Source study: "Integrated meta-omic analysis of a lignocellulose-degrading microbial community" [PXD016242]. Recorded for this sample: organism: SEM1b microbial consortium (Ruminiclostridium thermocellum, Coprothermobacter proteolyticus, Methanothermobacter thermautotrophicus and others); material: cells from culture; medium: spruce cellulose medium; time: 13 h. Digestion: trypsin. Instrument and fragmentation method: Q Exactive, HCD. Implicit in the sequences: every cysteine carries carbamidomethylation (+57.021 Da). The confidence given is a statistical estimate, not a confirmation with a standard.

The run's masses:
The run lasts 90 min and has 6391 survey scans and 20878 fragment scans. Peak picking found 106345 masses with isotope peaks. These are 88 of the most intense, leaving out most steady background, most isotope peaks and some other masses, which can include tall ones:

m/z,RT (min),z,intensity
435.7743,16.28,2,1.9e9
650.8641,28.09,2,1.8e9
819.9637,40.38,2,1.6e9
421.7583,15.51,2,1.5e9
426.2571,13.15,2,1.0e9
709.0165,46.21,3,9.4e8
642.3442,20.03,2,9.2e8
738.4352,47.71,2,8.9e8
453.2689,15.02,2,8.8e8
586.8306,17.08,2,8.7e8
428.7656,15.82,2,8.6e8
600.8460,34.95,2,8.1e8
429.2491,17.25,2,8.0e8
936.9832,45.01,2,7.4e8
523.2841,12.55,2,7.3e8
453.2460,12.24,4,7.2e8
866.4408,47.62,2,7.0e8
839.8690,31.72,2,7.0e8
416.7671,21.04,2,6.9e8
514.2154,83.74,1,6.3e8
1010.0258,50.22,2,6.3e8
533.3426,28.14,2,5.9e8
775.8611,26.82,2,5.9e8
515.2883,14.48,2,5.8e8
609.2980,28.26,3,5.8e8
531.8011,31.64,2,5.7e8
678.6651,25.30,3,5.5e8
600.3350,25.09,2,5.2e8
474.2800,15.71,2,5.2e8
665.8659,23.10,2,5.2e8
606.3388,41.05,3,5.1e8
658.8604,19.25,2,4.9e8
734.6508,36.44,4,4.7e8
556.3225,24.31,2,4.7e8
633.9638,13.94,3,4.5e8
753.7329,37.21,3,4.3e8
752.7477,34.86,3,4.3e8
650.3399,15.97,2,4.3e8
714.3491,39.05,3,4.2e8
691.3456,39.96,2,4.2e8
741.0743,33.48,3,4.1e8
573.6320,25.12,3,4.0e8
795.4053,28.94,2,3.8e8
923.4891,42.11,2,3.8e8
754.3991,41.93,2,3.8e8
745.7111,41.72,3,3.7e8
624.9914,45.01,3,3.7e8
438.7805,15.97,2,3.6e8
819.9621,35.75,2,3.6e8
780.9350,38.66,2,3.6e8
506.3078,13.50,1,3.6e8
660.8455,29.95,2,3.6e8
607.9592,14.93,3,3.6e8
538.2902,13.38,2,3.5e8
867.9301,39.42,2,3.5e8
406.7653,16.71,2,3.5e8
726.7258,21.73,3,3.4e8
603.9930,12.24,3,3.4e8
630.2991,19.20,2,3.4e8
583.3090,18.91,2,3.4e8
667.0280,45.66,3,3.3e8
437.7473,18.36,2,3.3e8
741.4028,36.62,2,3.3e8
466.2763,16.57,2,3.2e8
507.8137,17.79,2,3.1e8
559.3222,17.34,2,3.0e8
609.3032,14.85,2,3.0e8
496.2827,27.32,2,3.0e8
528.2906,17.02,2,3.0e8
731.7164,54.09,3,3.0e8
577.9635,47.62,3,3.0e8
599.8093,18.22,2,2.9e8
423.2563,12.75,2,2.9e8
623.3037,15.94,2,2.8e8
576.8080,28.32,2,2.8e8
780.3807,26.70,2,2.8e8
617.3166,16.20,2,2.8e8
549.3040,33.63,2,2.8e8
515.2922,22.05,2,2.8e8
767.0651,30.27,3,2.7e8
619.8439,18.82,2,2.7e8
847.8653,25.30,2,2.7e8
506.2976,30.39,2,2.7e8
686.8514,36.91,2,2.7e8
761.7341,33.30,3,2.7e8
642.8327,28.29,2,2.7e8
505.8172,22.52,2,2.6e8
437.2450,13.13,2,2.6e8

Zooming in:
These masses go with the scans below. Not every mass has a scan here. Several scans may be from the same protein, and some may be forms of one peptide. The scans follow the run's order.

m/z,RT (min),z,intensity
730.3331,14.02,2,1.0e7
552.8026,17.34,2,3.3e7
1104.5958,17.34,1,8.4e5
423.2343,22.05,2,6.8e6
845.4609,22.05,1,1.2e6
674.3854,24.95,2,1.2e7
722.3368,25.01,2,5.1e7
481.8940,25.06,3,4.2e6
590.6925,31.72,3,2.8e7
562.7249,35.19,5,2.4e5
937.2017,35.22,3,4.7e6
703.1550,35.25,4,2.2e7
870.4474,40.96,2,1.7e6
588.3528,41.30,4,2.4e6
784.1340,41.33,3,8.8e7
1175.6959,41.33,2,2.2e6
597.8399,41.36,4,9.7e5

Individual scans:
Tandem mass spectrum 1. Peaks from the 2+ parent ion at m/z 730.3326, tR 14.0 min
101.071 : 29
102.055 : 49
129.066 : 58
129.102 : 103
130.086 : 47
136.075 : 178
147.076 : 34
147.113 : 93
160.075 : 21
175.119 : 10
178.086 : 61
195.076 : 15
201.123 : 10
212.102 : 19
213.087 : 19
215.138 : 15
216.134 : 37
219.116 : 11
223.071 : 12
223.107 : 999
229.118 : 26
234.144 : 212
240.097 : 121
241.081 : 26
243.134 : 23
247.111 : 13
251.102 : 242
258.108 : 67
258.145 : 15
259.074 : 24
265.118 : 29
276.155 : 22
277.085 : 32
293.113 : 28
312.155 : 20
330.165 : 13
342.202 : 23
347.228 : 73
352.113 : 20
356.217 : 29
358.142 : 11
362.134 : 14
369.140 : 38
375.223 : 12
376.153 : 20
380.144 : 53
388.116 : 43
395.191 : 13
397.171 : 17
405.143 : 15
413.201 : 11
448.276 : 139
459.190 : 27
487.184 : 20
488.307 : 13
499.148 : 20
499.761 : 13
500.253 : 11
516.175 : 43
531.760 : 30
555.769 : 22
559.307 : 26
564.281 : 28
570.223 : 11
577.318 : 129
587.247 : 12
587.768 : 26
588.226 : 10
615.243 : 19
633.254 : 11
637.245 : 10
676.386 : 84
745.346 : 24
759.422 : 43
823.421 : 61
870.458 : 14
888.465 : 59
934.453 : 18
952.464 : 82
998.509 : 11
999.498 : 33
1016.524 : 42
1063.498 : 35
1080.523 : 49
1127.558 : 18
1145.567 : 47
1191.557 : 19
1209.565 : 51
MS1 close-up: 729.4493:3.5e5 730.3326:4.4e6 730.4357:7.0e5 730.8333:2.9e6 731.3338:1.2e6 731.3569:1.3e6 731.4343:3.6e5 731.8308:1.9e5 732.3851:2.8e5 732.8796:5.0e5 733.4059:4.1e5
Assignments:
- 147.11: y1
- 234.14: y2
- 347.23: y3
- 448.28: y4
- 577.32: y5
- 676.39: y6
- 823.42: y7
- 952.46: y8
- 1080.52: y9
- 1209.57: y10
- 251.10: b2
- 380.14: b3
- 637.25: b5
- 129.10: y1-18
- 130.09: y1-17
- 216.13: y2-18
- 559.31: y5-18
- 759.42: y7-64
- 888.47: y8-64
- 934.45: y8-18
- 1016.52: y9-64
- 1063.50: y9-17
- 531.76: y9-18^2
- 1145.57: y10-64
- 1191.56: y10-18
- 362.13: b3-18
- 223.11: a2
- 201.12: internal LS
- 215.14: internal TL
- 219.12: internal M[+15.9949]V-28
- 229.12: internal VE
- 240.10: internal EQ-18
- 247.11: internal M[+15.9949]V
- 258.11: internal EQ
- 259.07: internal EM[+15.9949]-18
- 265.12: internal YE-28
- 277.09: internal EM[+15.9949]
- 293.11: internal YE
- 312.16: internal VET-18
- 330.17: internal VET
- 358.14: internal EM[+15.9949]V-18
- 376.15: internal EM[+15.9949]V
- 405.14: internal QEM[+15.9949]
- 101.07: immonium Q
- 102.06: immonium E
- 136.08: immonium Y
Ranking: {"SYEQEM[+15.9949]VETLSK": "almost certain, 99%"}

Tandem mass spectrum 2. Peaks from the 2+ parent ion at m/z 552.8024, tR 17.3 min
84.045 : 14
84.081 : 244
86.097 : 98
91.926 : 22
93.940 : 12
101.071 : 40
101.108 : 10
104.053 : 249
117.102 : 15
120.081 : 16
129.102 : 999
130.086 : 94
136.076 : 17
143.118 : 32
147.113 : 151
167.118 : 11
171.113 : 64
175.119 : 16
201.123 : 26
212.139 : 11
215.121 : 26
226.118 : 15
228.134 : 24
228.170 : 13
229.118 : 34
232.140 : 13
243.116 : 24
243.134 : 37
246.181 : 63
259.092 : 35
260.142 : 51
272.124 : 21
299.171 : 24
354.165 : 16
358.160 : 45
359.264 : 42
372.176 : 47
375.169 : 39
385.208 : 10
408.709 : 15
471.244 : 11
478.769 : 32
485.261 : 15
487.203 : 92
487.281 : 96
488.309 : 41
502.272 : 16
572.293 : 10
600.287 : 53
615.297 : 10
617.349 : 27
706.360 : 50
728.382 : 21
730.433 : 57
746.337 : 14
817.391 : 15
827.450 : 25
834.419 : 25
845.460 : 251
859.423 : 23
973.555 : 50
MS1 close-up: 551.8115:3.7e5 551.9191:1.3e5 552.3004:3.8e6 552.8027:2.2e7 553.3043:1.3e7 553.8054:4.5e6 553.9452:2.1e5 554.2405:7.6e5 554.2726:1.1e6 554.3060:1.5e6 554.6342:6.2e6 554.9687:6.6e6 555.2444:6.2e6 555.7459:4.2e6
Assignments:
- 147.11: y1
- 246.18: y2
- 359.26: y3
- 488.31: y4
- 617.35: y5
- 730.43: y6
- 845.46: y7
- 973.56: y8
- 487.28: y8^2
- 260.14: b2
- 375.17: b3
- 746.34: b6
- 859.42: b7
- 129.10: y1-18
- 130.09: y1-17
- 228.17: y2-18
- 827.45: y7-18
- 478.77: y8-17^2
- 243.12: b2-17
- 354.17: internal LEE-18
- 358.16: internal DLE
- 372.18: internal LEE
- 471.24: internal EELV
- 485.26: internal LEEL
- 487.20: internal DLEE
- 84.05: immonium E-18
- 84.08: immonium K-17
- 86.10: immonium L/I
- 101.11: immonium K
- 104.05: immonium M
Ranking: {"MKDLEELVK": "almost certain, 99%"}

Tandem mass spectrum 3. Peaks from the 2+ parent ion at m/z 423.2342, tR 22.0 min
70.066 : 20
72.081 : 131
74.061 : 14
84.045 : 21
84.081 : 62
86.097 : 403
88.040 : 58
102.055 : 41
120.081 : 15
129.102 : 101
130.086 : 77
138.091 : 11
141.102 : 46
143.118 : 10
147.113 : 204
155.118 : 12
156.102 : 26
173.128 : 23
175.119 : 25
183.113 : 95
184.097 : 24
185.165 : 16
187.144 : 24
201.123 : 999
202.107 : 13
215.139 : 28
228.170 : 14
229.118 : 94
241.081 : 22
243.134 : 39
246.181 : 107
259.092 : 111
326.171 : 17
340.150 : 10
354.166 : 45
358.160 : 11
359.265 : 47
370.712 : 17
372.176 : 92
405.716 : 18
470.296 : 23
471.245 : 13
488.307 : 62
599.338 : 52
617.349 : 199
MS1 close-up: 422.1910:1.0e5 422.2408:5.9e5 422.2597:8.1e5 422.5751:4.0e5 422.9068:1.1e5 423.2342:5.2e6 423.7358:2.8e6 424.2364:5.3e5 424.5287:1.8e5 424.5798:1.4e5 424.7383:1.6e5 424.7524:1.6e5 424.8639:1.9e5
Relative to scan 2, this peptide measures about 259.14 Da lighter. Shared peaks include scan 2's y1, y2, y3, y4 and y5.
Assignments:
- 147.11: y1
- 246.18: y2
- 359.27: y3
- 488.31: y4
- 617.35: y5
- 229.12: b2
- 358.16: b3
- 129.10: y1-18
- 130.09: y1-17
- 228.17: y2-18
- 470.30: y4-18
- 599.34: y5-18
- 340.15: b3-18
- 88.04: a1
- 201.12: a2
- 215.14: internal LE-28
- 241.08: internal EE-18
- 243.13: internal LE
- 259.09: internal EE
- 354.17: internal LEE-18
- 372.18: internal LEE
- 471.25: internal EELV
- 72.08: immonium V
- 84.05: immonium E-18
- 84.08: immonium K-17
- 86.10: immonium L/I
- 102.06: immonium E
Ranking: {"DLEELVK": "highly likely, 95%", "DLEEIVK": "less likely, 5%"}

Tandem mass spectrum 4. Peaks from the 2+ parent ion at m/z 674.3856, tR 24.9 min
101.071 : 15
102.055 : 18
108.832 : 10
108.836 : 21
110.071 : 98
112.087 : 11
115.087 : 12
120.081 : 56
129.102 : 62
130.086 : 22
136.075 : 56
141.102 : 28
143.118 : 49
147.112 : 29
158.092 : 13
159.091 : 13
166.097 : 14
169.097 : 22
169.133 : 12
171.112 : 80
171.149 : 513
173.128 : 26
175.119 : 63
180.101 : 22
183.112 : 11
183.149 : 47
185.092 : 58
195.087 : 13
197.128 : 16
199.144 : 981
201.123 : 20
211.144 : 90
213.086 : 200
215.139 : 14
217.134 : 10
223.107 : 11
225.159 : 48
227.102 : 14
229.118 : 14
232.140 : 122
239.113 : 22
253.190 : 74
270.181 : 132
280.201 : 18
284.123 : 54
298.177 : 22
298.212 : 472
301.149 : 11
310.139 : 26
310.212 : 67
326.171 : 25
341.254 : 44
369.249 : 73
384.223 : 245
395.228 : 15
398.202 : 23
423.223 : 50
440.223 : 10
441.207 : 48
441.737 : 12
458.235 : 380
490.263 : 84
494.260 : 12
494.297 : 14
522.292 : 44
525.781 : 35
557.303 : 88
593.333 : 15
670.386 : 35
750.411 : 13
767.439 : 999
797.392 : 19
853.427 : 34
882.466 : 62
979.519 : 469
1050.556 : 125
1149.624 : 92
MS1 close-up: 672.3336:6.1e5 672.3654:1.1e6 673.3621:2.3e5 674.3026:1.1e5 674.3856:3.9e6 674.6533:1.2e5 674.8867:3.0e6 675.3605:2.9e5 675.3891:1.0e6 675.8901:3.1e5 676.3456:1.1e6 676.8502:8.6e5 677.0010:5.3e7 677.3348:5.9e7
Assignments:
- 175.12: y1
- 232.14: y2
- 458.24: y4
- 557.30: y5
- 670.39: y6
- 767.44: y7
- 384.22: y7^2
- 882.47: y8
- 441.74: y8^2
- 979.52: y9
- 490.26: y9^2
- 1050.56: y10
- 525.78: y10^2
- 1149.62: y11
- 199.14: b2
- 298.21: b3
- 369.25: b4
- 158.09: y1-17
- 440.22: y4-18
- 441.21: y4-17
- 750.41: y7-17
- 280.20: b3-18
- 171.15: a2
- 341.25: a4
- 141.10: internal AP-28
- 143.12: internal VA-28
- 169.10: internal AP
- 169.13: internal VP-28
- 171.11: internal VA
- 183.15: internal PL-28
- 185.09: internal PD-28
- 197.13: internal VP
- 211.14: internal PL
- 213.09: internal PD
- 227.10: internal PE
- 270.18: internal VVA
- 284.12: internal APD
- 310.14: internal PDP
- 310.21: internal PLV
- 326.17: internal DPL
- 423.22: internal PDPL
- 522.29: internal PDPLV
- 102.06: immonium E
- 112.09: immonium R-17
Ranking: {"VVVAPDPLVPEGR": "almost certain, 99%"}

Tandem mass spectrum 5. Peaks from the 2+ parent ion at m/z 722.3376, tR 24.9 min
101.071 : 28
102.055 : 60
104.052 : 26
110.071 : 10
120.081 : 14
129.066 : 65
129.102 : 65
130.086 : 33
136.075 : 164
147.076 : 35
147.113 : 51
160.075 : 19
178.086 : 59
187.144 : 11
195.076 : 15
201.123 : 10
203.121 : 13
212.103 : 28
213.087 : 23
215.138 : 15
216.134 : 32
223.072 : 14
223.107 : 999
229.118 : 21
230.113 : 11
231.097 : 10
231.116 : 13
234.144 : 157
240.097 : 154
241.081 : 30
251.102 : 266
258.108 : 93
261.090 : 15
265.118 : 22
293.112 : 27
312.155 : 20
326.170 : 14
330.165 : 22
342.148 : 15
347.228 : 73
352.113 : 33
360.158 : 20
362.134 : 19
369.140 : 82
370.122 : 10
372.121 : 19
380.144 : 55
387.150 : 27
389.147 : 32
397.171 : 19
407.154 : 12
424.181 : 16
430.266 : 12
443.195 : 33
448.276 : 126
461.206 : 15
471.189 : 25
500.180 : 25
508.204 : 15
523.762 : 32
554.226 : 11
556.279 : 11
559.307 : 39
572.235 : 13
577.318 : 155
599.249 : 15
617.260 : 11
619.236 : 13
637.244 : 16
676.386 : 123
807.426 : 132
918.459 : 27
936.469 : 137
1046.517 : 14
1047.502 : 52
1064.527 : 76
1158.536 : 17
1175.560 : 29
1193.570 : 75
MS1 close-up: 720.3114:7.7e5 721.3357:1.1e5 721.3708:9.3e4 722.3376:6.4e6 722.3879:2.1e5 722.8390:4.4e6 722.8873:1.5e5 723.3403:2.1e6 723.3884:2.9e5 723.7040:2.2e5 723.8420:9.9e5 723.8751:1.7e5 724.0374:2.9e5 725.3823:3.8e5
Compared with scan 1, the neutral mass is about 15.99 Da lighter. Recurring here: that scan's b3, b5, y1, y2, y3, y4, y5 and y6. Moved by the same mass: that scan's y7 to 807.43, y8 to 936.47, y9 to 1064.53, y10 to 1193.57.
Assignments:
- 147.11: y1
- 234.14: y2
- 347.23: y3
- 448.28: y4
- 577.32: y5
- 676.39: y6
- 807.43: y7
- 936.47: y8
- 1064.53: y9
- 1193.57: y10
- 251.10: b2
- 380.14: b3
- 508.20: b4
- 637.24: b5
- 129.10: y1-18
- 130.09: y1-17
- 216.13: y2-18
- 430.27: y4-18
- 559.31: y5-18
- 918.46: y8-18
- 1046.52: y9-18
- 1047.50: y9-17
- 523.76: y9-18^2
- 1175.56: y10-18
- 362.13: b3-18
- 619.24: b5-18
- 223.11: a2
- 187.14: internal TL-28
- 201.12: internal LS
- 203.12: internal MV-28
- 213.09: internal ET-18
- 215.14: internal TL
- 229.12: internal VE
- 230.11: internal EQ-28
- 231.10: internal ET
- 231.12: internal MV
- 240.10: internal EQ-18
- 258.11: internal EQ
- 261.09: internal EM
- 265.12: internal YE-28
- 293.11: internal YE
- 312.16: internal VET-18
- 330.17: internal VET
- 342.15: internal EMV-18
- 360.16: internal EMV
- 369.14: internal EQE-18
- 387.15: internal EQE
- 389.15: internal QEM
- 461.21: internal MVET
- 101.07: immonium Q
- 102.06: immonium E
- 104.05: immonium M
- 136.08: immonium Y
Ranking: {"SYEQEMVETLSK": "almost certain, 99%"}

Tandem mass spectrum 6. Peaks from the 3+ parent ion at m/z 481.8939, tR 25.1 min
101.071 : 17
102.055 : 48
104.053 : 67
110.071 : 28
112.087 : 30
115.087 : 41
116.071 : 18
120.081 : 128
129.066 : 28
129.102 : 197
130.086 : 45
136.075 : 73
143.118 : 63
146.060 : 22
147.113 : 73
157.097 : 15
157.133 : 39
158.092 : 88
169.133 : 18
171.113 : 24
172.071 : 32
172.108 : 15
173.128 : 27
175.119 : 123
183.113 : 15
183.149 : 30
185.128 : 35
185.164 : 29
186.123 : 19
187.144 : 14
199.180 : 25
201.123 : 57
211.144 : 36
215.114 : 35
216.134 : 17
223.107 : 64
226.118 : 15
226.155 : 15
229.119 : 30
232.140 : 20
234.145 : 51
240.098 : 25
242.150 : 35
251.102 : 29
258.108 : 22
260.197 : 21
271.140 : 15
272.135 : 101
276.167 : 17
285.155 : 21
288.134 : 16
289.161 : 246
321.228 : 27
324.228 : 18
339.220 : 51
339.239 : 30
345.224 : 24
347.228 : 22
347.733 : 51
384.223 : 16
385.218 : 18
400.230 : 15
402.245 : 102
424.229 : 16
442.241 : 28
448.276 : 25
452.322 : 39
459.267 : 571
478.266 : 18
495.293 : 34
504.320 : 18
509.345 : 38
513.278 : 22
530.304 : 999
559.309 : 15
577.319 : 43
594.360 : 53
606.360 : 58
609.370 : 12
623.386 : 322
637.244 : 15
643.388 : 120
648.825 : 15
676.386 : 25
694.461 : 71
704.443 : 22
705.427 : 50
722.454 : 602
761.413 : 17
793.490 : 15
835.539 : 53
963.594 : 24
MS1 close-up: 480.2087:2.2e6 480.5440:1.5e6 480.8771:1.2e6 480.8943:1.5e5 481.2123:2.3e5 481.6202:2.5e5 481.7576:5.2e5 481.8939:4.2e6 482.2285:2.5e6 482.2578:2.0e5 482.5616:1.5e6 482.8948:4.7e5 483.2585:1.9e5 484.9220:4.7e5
Same neutral mass as scan 5, at another charge and at about the same time. Shared peaks include scan 5's b2, b5, y1, y2, y3, y4, y5 and y6.
Assignments:
- 147.11: y1
- 234.15: y2
- 347.23: y3
- 448.28: y4
- 577.32: y5
- 289.16: y5^2
- 676.39: y6
- 251.10: b2
- 637.24: b5
- 129.10: y1-18
- 130.09: y1-17
- 216.13: y2-18
- 559.31: y5-18
- 223.11: a2
- 101.07: immonium Q
- 102.06: immonium E
- 104.05: immonium M
- 136.08: immonium Y
Ranking: {"SYEQEMVETLSK": "highly likely, 90%"}

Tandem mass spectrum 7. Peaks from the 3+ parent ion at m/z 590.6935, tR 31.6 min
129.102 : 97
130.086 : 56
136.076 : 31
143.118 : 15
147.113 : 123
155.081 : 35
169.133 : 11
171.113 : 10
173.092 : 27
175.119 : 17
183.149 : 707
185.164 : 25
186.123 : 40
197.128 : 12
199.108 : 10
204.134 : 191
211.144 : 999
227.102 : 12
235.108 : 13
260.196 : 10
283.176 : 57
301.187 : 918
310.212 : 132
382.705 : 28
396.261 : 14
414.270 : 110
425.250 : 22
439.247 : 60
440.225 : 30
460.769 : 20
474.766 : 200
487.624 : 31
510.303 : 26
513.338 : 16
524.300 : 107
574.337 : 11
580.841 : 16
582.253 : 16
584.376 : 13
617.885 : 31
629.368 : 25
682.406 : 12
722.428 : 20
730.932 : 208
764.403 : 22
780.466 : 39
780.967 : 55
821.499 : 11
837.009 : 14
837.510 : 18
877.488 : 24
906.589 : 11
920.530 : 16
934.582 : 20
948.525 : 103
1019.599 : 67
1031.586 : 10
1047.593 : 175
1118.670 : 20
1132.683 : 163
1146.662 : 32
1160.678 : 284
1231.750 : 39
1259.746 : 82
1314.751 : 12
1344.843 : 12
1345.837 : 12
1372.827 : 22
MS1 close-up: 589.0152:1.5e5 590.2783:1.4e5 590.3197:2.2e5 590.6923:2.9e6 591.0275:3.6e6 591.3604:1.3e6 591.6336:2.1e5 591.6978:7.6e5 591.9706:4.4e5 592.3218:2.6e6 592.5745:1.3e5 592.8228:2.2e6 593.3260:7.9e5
Assignments:
- 147.11: y1
- 204.13: y2
- 301.19: y3
- 414.27: y4
- 513.34: y5
- 584.38: y6
- 617.89: y12^2
- 682.41: y13^2
- 730.93: y14^2
- 487.62: y14^3
- 780.47: y15^2
- 837.01: y16^2
- 211.14: b2
- 310.21: b3
- 629.37: b12^2
- 129.10: y1-18
- 130.09: y1-17
- 186.12: y2-18
- 283.18: y3-18
- 396.26: y4-18
- 183.15: a2
- 143.12: internal AV-28
- 155.08: internal PG
- 169.13: internal VP-28
- 171.11: internal AV
- 197.13: internal VP
- 199.11: internal PE-28
- 227.10: internal PE
- 440.23: internal PEGR
- 780.97: y15^2 M+1
- 837.51: y16^2 M+1
Ranking: {"PLVPEGRPNLLAVLPGK": "almost certain, 99%"}

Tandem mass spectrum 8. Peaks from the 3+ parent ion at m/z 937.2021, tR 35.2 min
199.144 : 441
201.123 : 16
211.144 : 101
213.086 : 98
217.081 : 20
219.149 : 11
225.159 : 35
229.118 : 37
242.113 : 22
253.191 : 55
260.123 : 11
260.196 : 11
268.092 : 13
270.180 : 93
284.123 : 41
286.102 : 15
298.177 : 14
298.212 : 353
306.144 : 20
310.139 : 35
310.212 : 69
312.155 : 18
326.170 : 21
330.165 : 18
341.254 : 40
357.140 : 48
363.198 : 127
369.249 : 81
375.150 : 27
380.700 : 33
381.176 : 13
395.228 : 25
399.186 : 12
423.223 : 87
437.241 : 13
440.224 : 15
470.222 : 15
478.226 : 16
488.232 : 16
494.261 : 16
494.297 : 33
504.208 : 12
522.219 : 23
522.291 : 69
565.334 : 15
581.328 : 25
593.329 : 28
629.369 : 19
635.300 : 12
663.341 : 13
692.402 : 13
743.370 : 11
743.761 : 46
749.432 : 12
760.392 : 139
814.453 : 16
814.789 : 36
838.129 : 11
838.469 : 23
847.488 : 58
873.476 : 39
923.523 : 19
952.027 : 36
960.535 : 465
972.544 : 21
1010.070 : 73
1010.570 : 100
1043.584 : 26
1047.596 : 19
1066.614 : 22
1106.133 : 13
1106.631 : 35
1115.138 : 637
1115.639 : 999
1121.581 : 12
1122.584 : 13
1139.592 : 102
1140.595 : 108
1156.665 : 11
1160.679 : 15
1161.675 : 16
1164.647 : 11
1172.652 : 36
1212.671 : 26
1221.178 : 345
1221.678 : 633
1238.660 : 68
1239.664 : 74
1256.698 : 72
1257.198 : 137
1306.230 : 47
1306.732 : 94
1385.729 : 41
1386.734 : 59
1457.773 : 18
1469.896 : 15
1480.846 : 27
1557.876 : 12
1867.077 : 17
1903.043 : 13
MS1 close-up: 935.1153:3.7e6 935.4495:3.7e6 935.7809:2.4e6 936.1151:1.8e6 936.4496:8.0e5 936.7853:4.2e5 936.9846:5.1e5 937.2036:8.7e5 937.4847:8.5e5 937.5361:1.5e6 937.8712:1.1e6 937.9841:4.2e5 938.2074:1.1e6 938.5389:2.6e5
Compared with scan 4, the neutral mass is about 1461.83 Da heavier. The peaks in common include that scan's b2, b3 and b4. Moved by the same mass, divided by the ion's charge: scan 4's y7^2 to 1115.14 (y21^2 here), y8^2 to 1172.65 (y22^2 here), y9^2 to 1221.18 (y23^2 here), y10^2 to 1256.70 (y24^2 here).
Assignments:
- 363.20: y3
- 478.23: y4
- 663.34: y6
- 760.39: y7
- 380.70: y7^2
- 873.48: y8
- 437.24: y8^2
- 972.54: y9
- 1043.58: y10
- 522.29: y10^2
- 1156.67: y11
- 692.40: y13^2
- 1480.85: y14
- 847.49: y16^2
- 960.54: y18^2
- 1010.07: y19^2
- 1066.61: y20^2
- 1115.14: y21^2
- 1172.65: y22^2
- 1221.18: y23^2
- 1256.70: y24^2
- 838.13: y24^3
- 1306.23: y25^2
- 199.14: b2
- 298.21: b3
- 369.25: b4
- 581.33: b6
- 743.37: y7-17
- 1903.04: y18-17
- 952.03: y18-17^2
- 1106.13: y21-18^2
- 1106.63: y21-17^2
- 1212.67: y23-17^2
- 341.25: a4
- 211.14: internal PL
- 213.09: internal PD
- 217.08: internal DT
- 270.18: internal VVA
- 284.12: internal APD
- 310.14: internal PDP
- 310.21: internal PLV
- 326.17: internal DPL
- 381.18: internal APDP
- 423.22: internal PDPL
- 440.22: internal PEGR
- 593.33: internal PLVPEG
- 838.47: y24^3 M+1
- 1010.57: y19^2 M+1
- 1115.64: y21^2 M+1
- 1221.68: y23^2 M+1
- 1257.20: y24^2 M+1
- 1306.73: y25^2 M+1
Ranking: {"VVVAPDPLVPEGRPNLLAVLPGKDTSR": "almost certain, 99%"}

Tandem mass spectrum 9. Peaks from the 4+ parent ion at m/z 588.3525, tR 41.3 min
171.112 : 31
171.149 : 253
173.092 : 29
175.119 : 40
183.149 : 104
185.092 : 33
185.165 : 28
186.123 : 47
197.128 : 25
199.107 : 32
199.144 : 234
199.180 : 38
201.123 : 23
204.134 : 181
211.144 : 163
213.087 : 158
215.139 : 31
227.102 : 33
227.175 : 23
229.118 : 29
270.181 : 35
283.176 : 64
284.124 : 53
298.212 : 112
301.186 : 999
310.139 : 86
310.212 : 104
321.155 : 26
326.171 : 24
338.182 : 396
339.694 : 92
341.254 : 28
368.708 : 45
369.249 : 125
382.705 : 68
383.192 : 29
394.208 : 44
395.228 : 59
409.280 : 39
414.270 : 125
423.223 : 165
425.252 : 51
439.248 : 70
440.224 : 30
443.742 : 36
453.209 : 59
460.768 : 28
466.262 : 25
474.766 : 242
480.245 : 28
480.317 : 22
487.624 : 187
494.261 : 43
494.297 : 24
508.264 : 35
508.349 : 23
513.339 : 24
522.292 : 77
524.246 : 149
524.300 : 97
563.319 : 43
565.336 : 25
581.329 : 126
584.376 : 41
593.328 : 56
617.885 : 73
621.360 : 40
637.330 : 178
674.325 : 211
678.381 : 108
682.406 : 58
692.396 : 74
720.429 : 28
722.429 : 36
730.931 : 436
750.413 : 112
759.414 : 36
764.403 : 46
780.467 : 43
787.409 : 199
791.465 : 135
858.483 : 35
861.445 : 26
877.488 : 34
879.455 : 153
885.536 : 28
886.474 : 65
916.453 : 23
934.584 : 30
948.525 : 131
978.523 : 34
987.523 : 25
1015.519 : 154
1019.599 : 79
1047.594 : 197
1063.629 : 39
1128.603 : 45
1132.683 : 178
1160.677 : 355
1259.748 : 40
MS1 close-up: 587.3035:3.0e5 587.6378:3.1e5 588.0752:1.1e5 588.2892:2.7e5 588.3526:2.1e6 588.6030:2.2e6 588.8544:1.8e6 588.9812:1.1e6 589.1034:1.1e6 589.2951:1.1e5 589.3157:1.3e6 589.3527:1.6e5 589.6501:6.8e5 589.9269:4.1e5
Against scan 8, this peptide measures about 459.20 Da lighter. The peaks in common include that scan's b2, b3, b4 and b6. Shifted by that mass: scan 8's y6 to 204.13 (y2 here), y7 to 301.19 (y3 here), y8 to 414.27 (y4 here), y9 to 513.34 (y5 here), y10 to 584.38 (y6 here).
Assignments:
- 204.13: y2
- 301.19: y3
- 414.27: y4
- 513.34: y5
- 584.38: y6
- 617.89: y12^2
- 682.41: y13^2
- 730.93: y14^2
- 487.62: y14^3
- 780.47: y15^2
- 885.54: y17^2
- 199.14: b2
- 298.21: b3
- 369.25: b4
- 581.33: b6
- 678.38: b7
- 791.47: b8
- 186.12: y2-18
- 283.18: y3-18
- 563.32: b6-18
- 171.15: a2
- 341.25: a4
- 270.18: internal VVA
- 284.12: internal APD
- 310.14: internal PDP
- 310.21: internal PLV
- 326.17: internal DPL
- 383.19: internal VAPD
- 423.22: internal PDPL
- 440.22: internal PEGR
- 522.29: internal PDPLV
- 593.33: internal PLVPEG
Ranking: {"VVVAPDPLVPEGRPNLLAVLPGK": "almost certain, 99%"}

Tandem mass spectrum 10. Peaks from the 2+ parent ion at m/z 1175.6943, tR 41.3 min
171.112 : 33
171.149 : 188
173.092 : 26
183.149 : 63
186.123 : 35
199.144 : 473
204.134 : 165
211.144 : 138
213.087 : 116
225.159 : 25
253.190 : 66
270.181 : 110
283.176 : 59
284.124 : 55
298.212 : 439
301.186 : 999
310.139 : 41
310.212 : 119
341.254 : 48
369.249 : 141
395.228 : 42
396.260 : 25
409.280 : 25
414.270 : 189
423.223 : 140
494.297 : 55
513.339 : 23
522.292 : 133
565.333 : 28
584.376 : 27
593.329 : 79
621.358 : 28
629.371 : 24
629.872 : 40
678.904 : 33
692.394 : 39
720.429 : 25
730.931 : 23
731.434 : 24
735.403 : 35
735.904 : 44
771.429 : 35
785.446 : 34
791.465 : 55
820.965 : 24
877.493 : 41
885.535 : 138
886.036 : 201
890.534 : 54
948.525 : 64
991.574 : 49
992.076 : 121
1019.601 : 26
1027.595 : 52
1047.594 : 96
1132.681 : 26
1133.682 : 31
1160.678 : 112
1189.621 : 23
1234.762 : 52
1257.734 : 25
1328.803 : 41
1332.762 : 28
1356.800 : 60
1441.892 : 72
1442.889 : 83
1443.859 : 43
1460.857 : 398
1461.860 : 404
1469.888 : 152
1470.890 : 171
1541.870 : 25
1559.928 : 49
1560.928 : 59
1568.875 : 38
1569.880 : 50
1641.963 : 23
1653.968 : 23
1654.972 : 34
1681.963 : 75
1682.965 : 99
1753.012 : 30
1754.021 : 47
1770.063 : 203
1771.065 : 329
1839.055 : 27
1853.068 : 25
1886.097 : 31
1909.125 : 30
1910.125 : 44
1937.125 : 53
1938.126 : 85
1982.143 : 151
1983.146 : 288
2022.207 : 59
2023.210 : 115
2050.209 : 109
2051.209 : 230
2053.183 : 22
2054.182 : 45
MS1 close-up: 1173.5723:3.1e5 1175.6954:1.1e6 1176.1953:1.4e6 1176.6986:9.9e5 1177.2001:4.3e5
Same neutral mass as scan 9, at another charge and at about the same time. The peaks in common include that scan's b8, y2, y3, y4, y5, y6, y14^2 and y17^2.
Assignments:
- 204.13: y2
- 301.19: y3
- 414.27: y4
- 513.34: y5
- 584.38: y6
- 1234.76: y12
- 1460.86: y14
- 730.93: y14^2
- 1559.93: y15
- 1770.06: y17
- 885.54: y17^2
- 1982.14: y19
- 991.57: y19^2
- 2053.18: y20
- 199.14: b2
- 298.21: b3
- 369.25: b4
- 791.47: b8
- 890.53: b9
- 1937.13: b19
- 2050.21: b20
- 186.12: y2-18
- 283.18: y3-18
- 396.26: y4-18
- 171.15: a2
- 341.25: a4
- 1909.13: a19
- 2022.21: a20
- 171.11: internal VA
- 183.15: internal PL-28
- 211.14: internal PL
- 213.09: internal PD
- 270.18: internal VVA
- 284.12: internal APD
- 310.14: internal PDP
- 310.21: internal PLV
- 423.22: internal PDPL
- 522.29: internal PDPLV
- 593.33: internal PLVPEG
- 731.43: y14^2 M+1
- 886.04: y17^2 M+1
- 1461.86: y14 M+1
- 1560.93: y15 M+1
- 1771.07: y17 M+1
- 1910.13: a19 M+1
- 1938.13: b19 M+1
- 1983.15: y19 M+1
- 2023.21: a20 M+1
- 2051.21: b20 M+1
- 2054.18: y20 M+1
Ranking: {"VVVAPDPLVPEGRPNLLAVLPGK": "almost certain, 99%"}

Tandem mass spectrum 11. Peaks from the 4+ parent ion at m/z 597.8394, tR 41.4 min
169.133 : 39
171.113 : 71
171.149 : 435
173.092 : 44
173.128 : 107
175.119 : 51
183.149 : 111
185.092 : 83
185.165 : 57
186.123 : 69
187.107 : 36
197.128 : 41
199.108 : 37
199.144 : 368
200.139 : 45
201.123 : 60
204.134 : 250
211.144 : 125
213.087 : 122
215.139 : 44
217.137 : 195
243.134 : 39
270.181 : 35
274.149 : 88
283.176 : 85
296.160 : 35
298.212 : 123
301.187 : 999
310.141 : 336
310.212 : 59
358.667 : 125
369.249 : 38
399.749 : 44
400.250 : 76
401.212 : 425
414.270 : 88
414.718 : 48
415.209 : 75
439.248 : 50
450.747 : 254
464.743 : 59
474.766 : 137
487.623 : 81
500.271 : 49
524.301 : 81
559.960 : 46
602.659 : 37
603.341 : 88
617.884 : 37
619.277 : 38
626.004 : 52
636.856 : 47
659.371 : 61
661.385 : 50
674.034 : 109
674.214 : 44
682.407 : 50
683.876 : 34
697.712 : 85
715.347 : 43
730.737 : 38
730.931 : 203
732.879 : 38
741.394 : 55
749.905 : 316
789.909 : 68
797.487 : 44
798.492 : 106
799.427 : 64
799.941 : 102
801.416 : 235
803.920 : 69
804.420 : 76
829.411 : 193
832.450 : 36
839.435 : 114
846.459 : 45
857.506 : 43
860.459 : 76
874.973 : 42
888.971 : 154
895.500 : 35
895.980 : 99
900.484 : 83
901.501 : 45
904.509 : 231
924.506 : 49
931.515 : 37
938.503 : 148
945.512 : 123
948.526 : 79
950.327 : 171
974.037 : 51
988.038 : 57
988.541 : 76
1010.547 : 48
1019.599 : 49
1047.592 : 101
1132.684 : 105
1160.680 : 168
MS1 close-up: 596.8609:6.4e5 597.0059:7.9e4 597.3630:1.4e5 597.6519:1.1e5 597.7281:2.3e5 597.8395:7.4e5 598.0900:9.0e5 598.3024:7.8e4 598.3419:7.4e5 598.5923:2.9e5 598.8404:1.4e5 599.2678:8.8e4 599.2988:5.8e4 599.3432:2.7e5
Relative to scan 9, the neutral mass is about 37.95 Da heavier. The peaks in common include that scan's b4, y2, y3, y4, y12^2, y13^2, y14^2 and y14^3. Moved by the same mass: that scan's b6 to 619.28, b8 to 829.41.
Assignments:
- 204.13: y2
- 301.19: y3
- 414.27: y4
- 617.88: y12^2
- 682.41: y13^2
- 730.93: y14^2
- 487.62: y14^3
- 1010.55: y19^2
- 674.03: y19^3
- 697.71: y20^3
- 730.74: y21^3
- 199.14: b2
- 298.21: b3
- 369.25: b4
- 619.28: b6
- 829.41: b8
- 732.88: b14^2
- 938.50: b18^2
- 988.04: b19^2
- 186.12: y2-18
- 187.11: y2-17
- 283.18: y3-18
- 171.15: a2
- 801.42: a8
- 270.18: internal VVA
- 310.21: internal PLV
- 988.54: b19^2 M+1
Ranking: {"VVVAPDPLVPEGRPNLLAVLPGK with a calcium ion in place of two protons (+37.947 Da); the site is not settled": "highly likely, 90%"}

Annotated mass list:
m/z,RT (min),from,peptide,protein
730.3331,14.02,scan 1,SYEQEM[+15.9949]VETLSK,Succinyl-diaminopimelate desuccinylase (B5Y767)
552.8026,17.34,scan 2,MKDLEELVK,Succinyl-diaminopimelate desuccinylase (B5Y767)
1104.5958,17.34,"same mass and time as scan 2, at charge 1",MKDLEELVK,Succinyl-diaminopimelate desuccinylase (B5Y767)
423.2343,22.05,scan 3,DLEELVK,Succinyl-diaminopimelate desuccinylase (B5Y767)
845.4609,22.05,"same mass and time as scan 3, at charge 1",DLEELVK,Succinyl-diaminopimelate desuccinylase (B5Y767)
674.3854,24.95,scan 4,VVVAPDPLVPEGR,Succinyl-diaminopimelate desuccinylase (B5Y767)
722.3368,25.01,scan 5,SYEQEMVETLSK,Succinyl-diaminopimelate desuccinylase (B5Y767)
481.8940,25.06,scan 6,SYEQEMVETLSK,Succinyl-diaminopimelate desuccinylase (B5Y767)
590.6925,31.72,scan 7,PLVPEGRPNLLAVLPGK,Succinyl-diaminopimelate desuccinylase (B5Y767)
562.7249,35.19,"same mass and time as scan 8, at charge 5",VVVAPDPLVPEGRPNLLAVLPGKDTSR,Succinyl-diaminopimelate desuccinylase (B5Y767)
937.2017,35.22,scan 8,VVVAPDPLVPEGRPNLLAVLPGKDTSR,Succinyl-diaminopimelate desuccinylase (B5Y767)
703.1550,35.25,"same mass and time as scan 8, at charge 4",VVVAPDPLVPEGRPNLLAVLPGKDTSR,Succinyl-diaminopimelate desuccinylase (B5Y767)
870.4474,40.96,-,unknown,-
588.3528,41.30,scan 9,VVVAPDPLVPEGRPNLLAVLPGK,Succinyl-diaminopimelate desuccinylase (B5Y767)
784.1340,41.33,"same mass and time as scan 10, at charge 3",VVVAPDPLVPEGRPNLLAVLPGK,Succinyl-diaminopimelate desuccinylase (B5Y767)
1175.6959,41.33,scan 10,VVVAPDPLVPEGRPNLLAVLPGK,Succinyl-diaminopimelate desuccinylase (B5Y767)
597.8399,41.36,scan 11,VVVAPDPLVPEGRPNLLAVLPGK with a calcium ion in place of two protons (+37.947 Da); the site is not settled,Succinyl-diaminopimelate desuccinylase (B5Y767)

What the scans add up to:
- Scans 1, 2, 3, 4, 5, 6, 7, 8, 9, 10 and 11: 7 peptides of Succinyl-diaminopimelate desuccinylase (COPRO5265_0246, B5Y767, Coprothermobacter proteolyticus). These scans cover residues 1-21 and 58-84 of its 406 residues.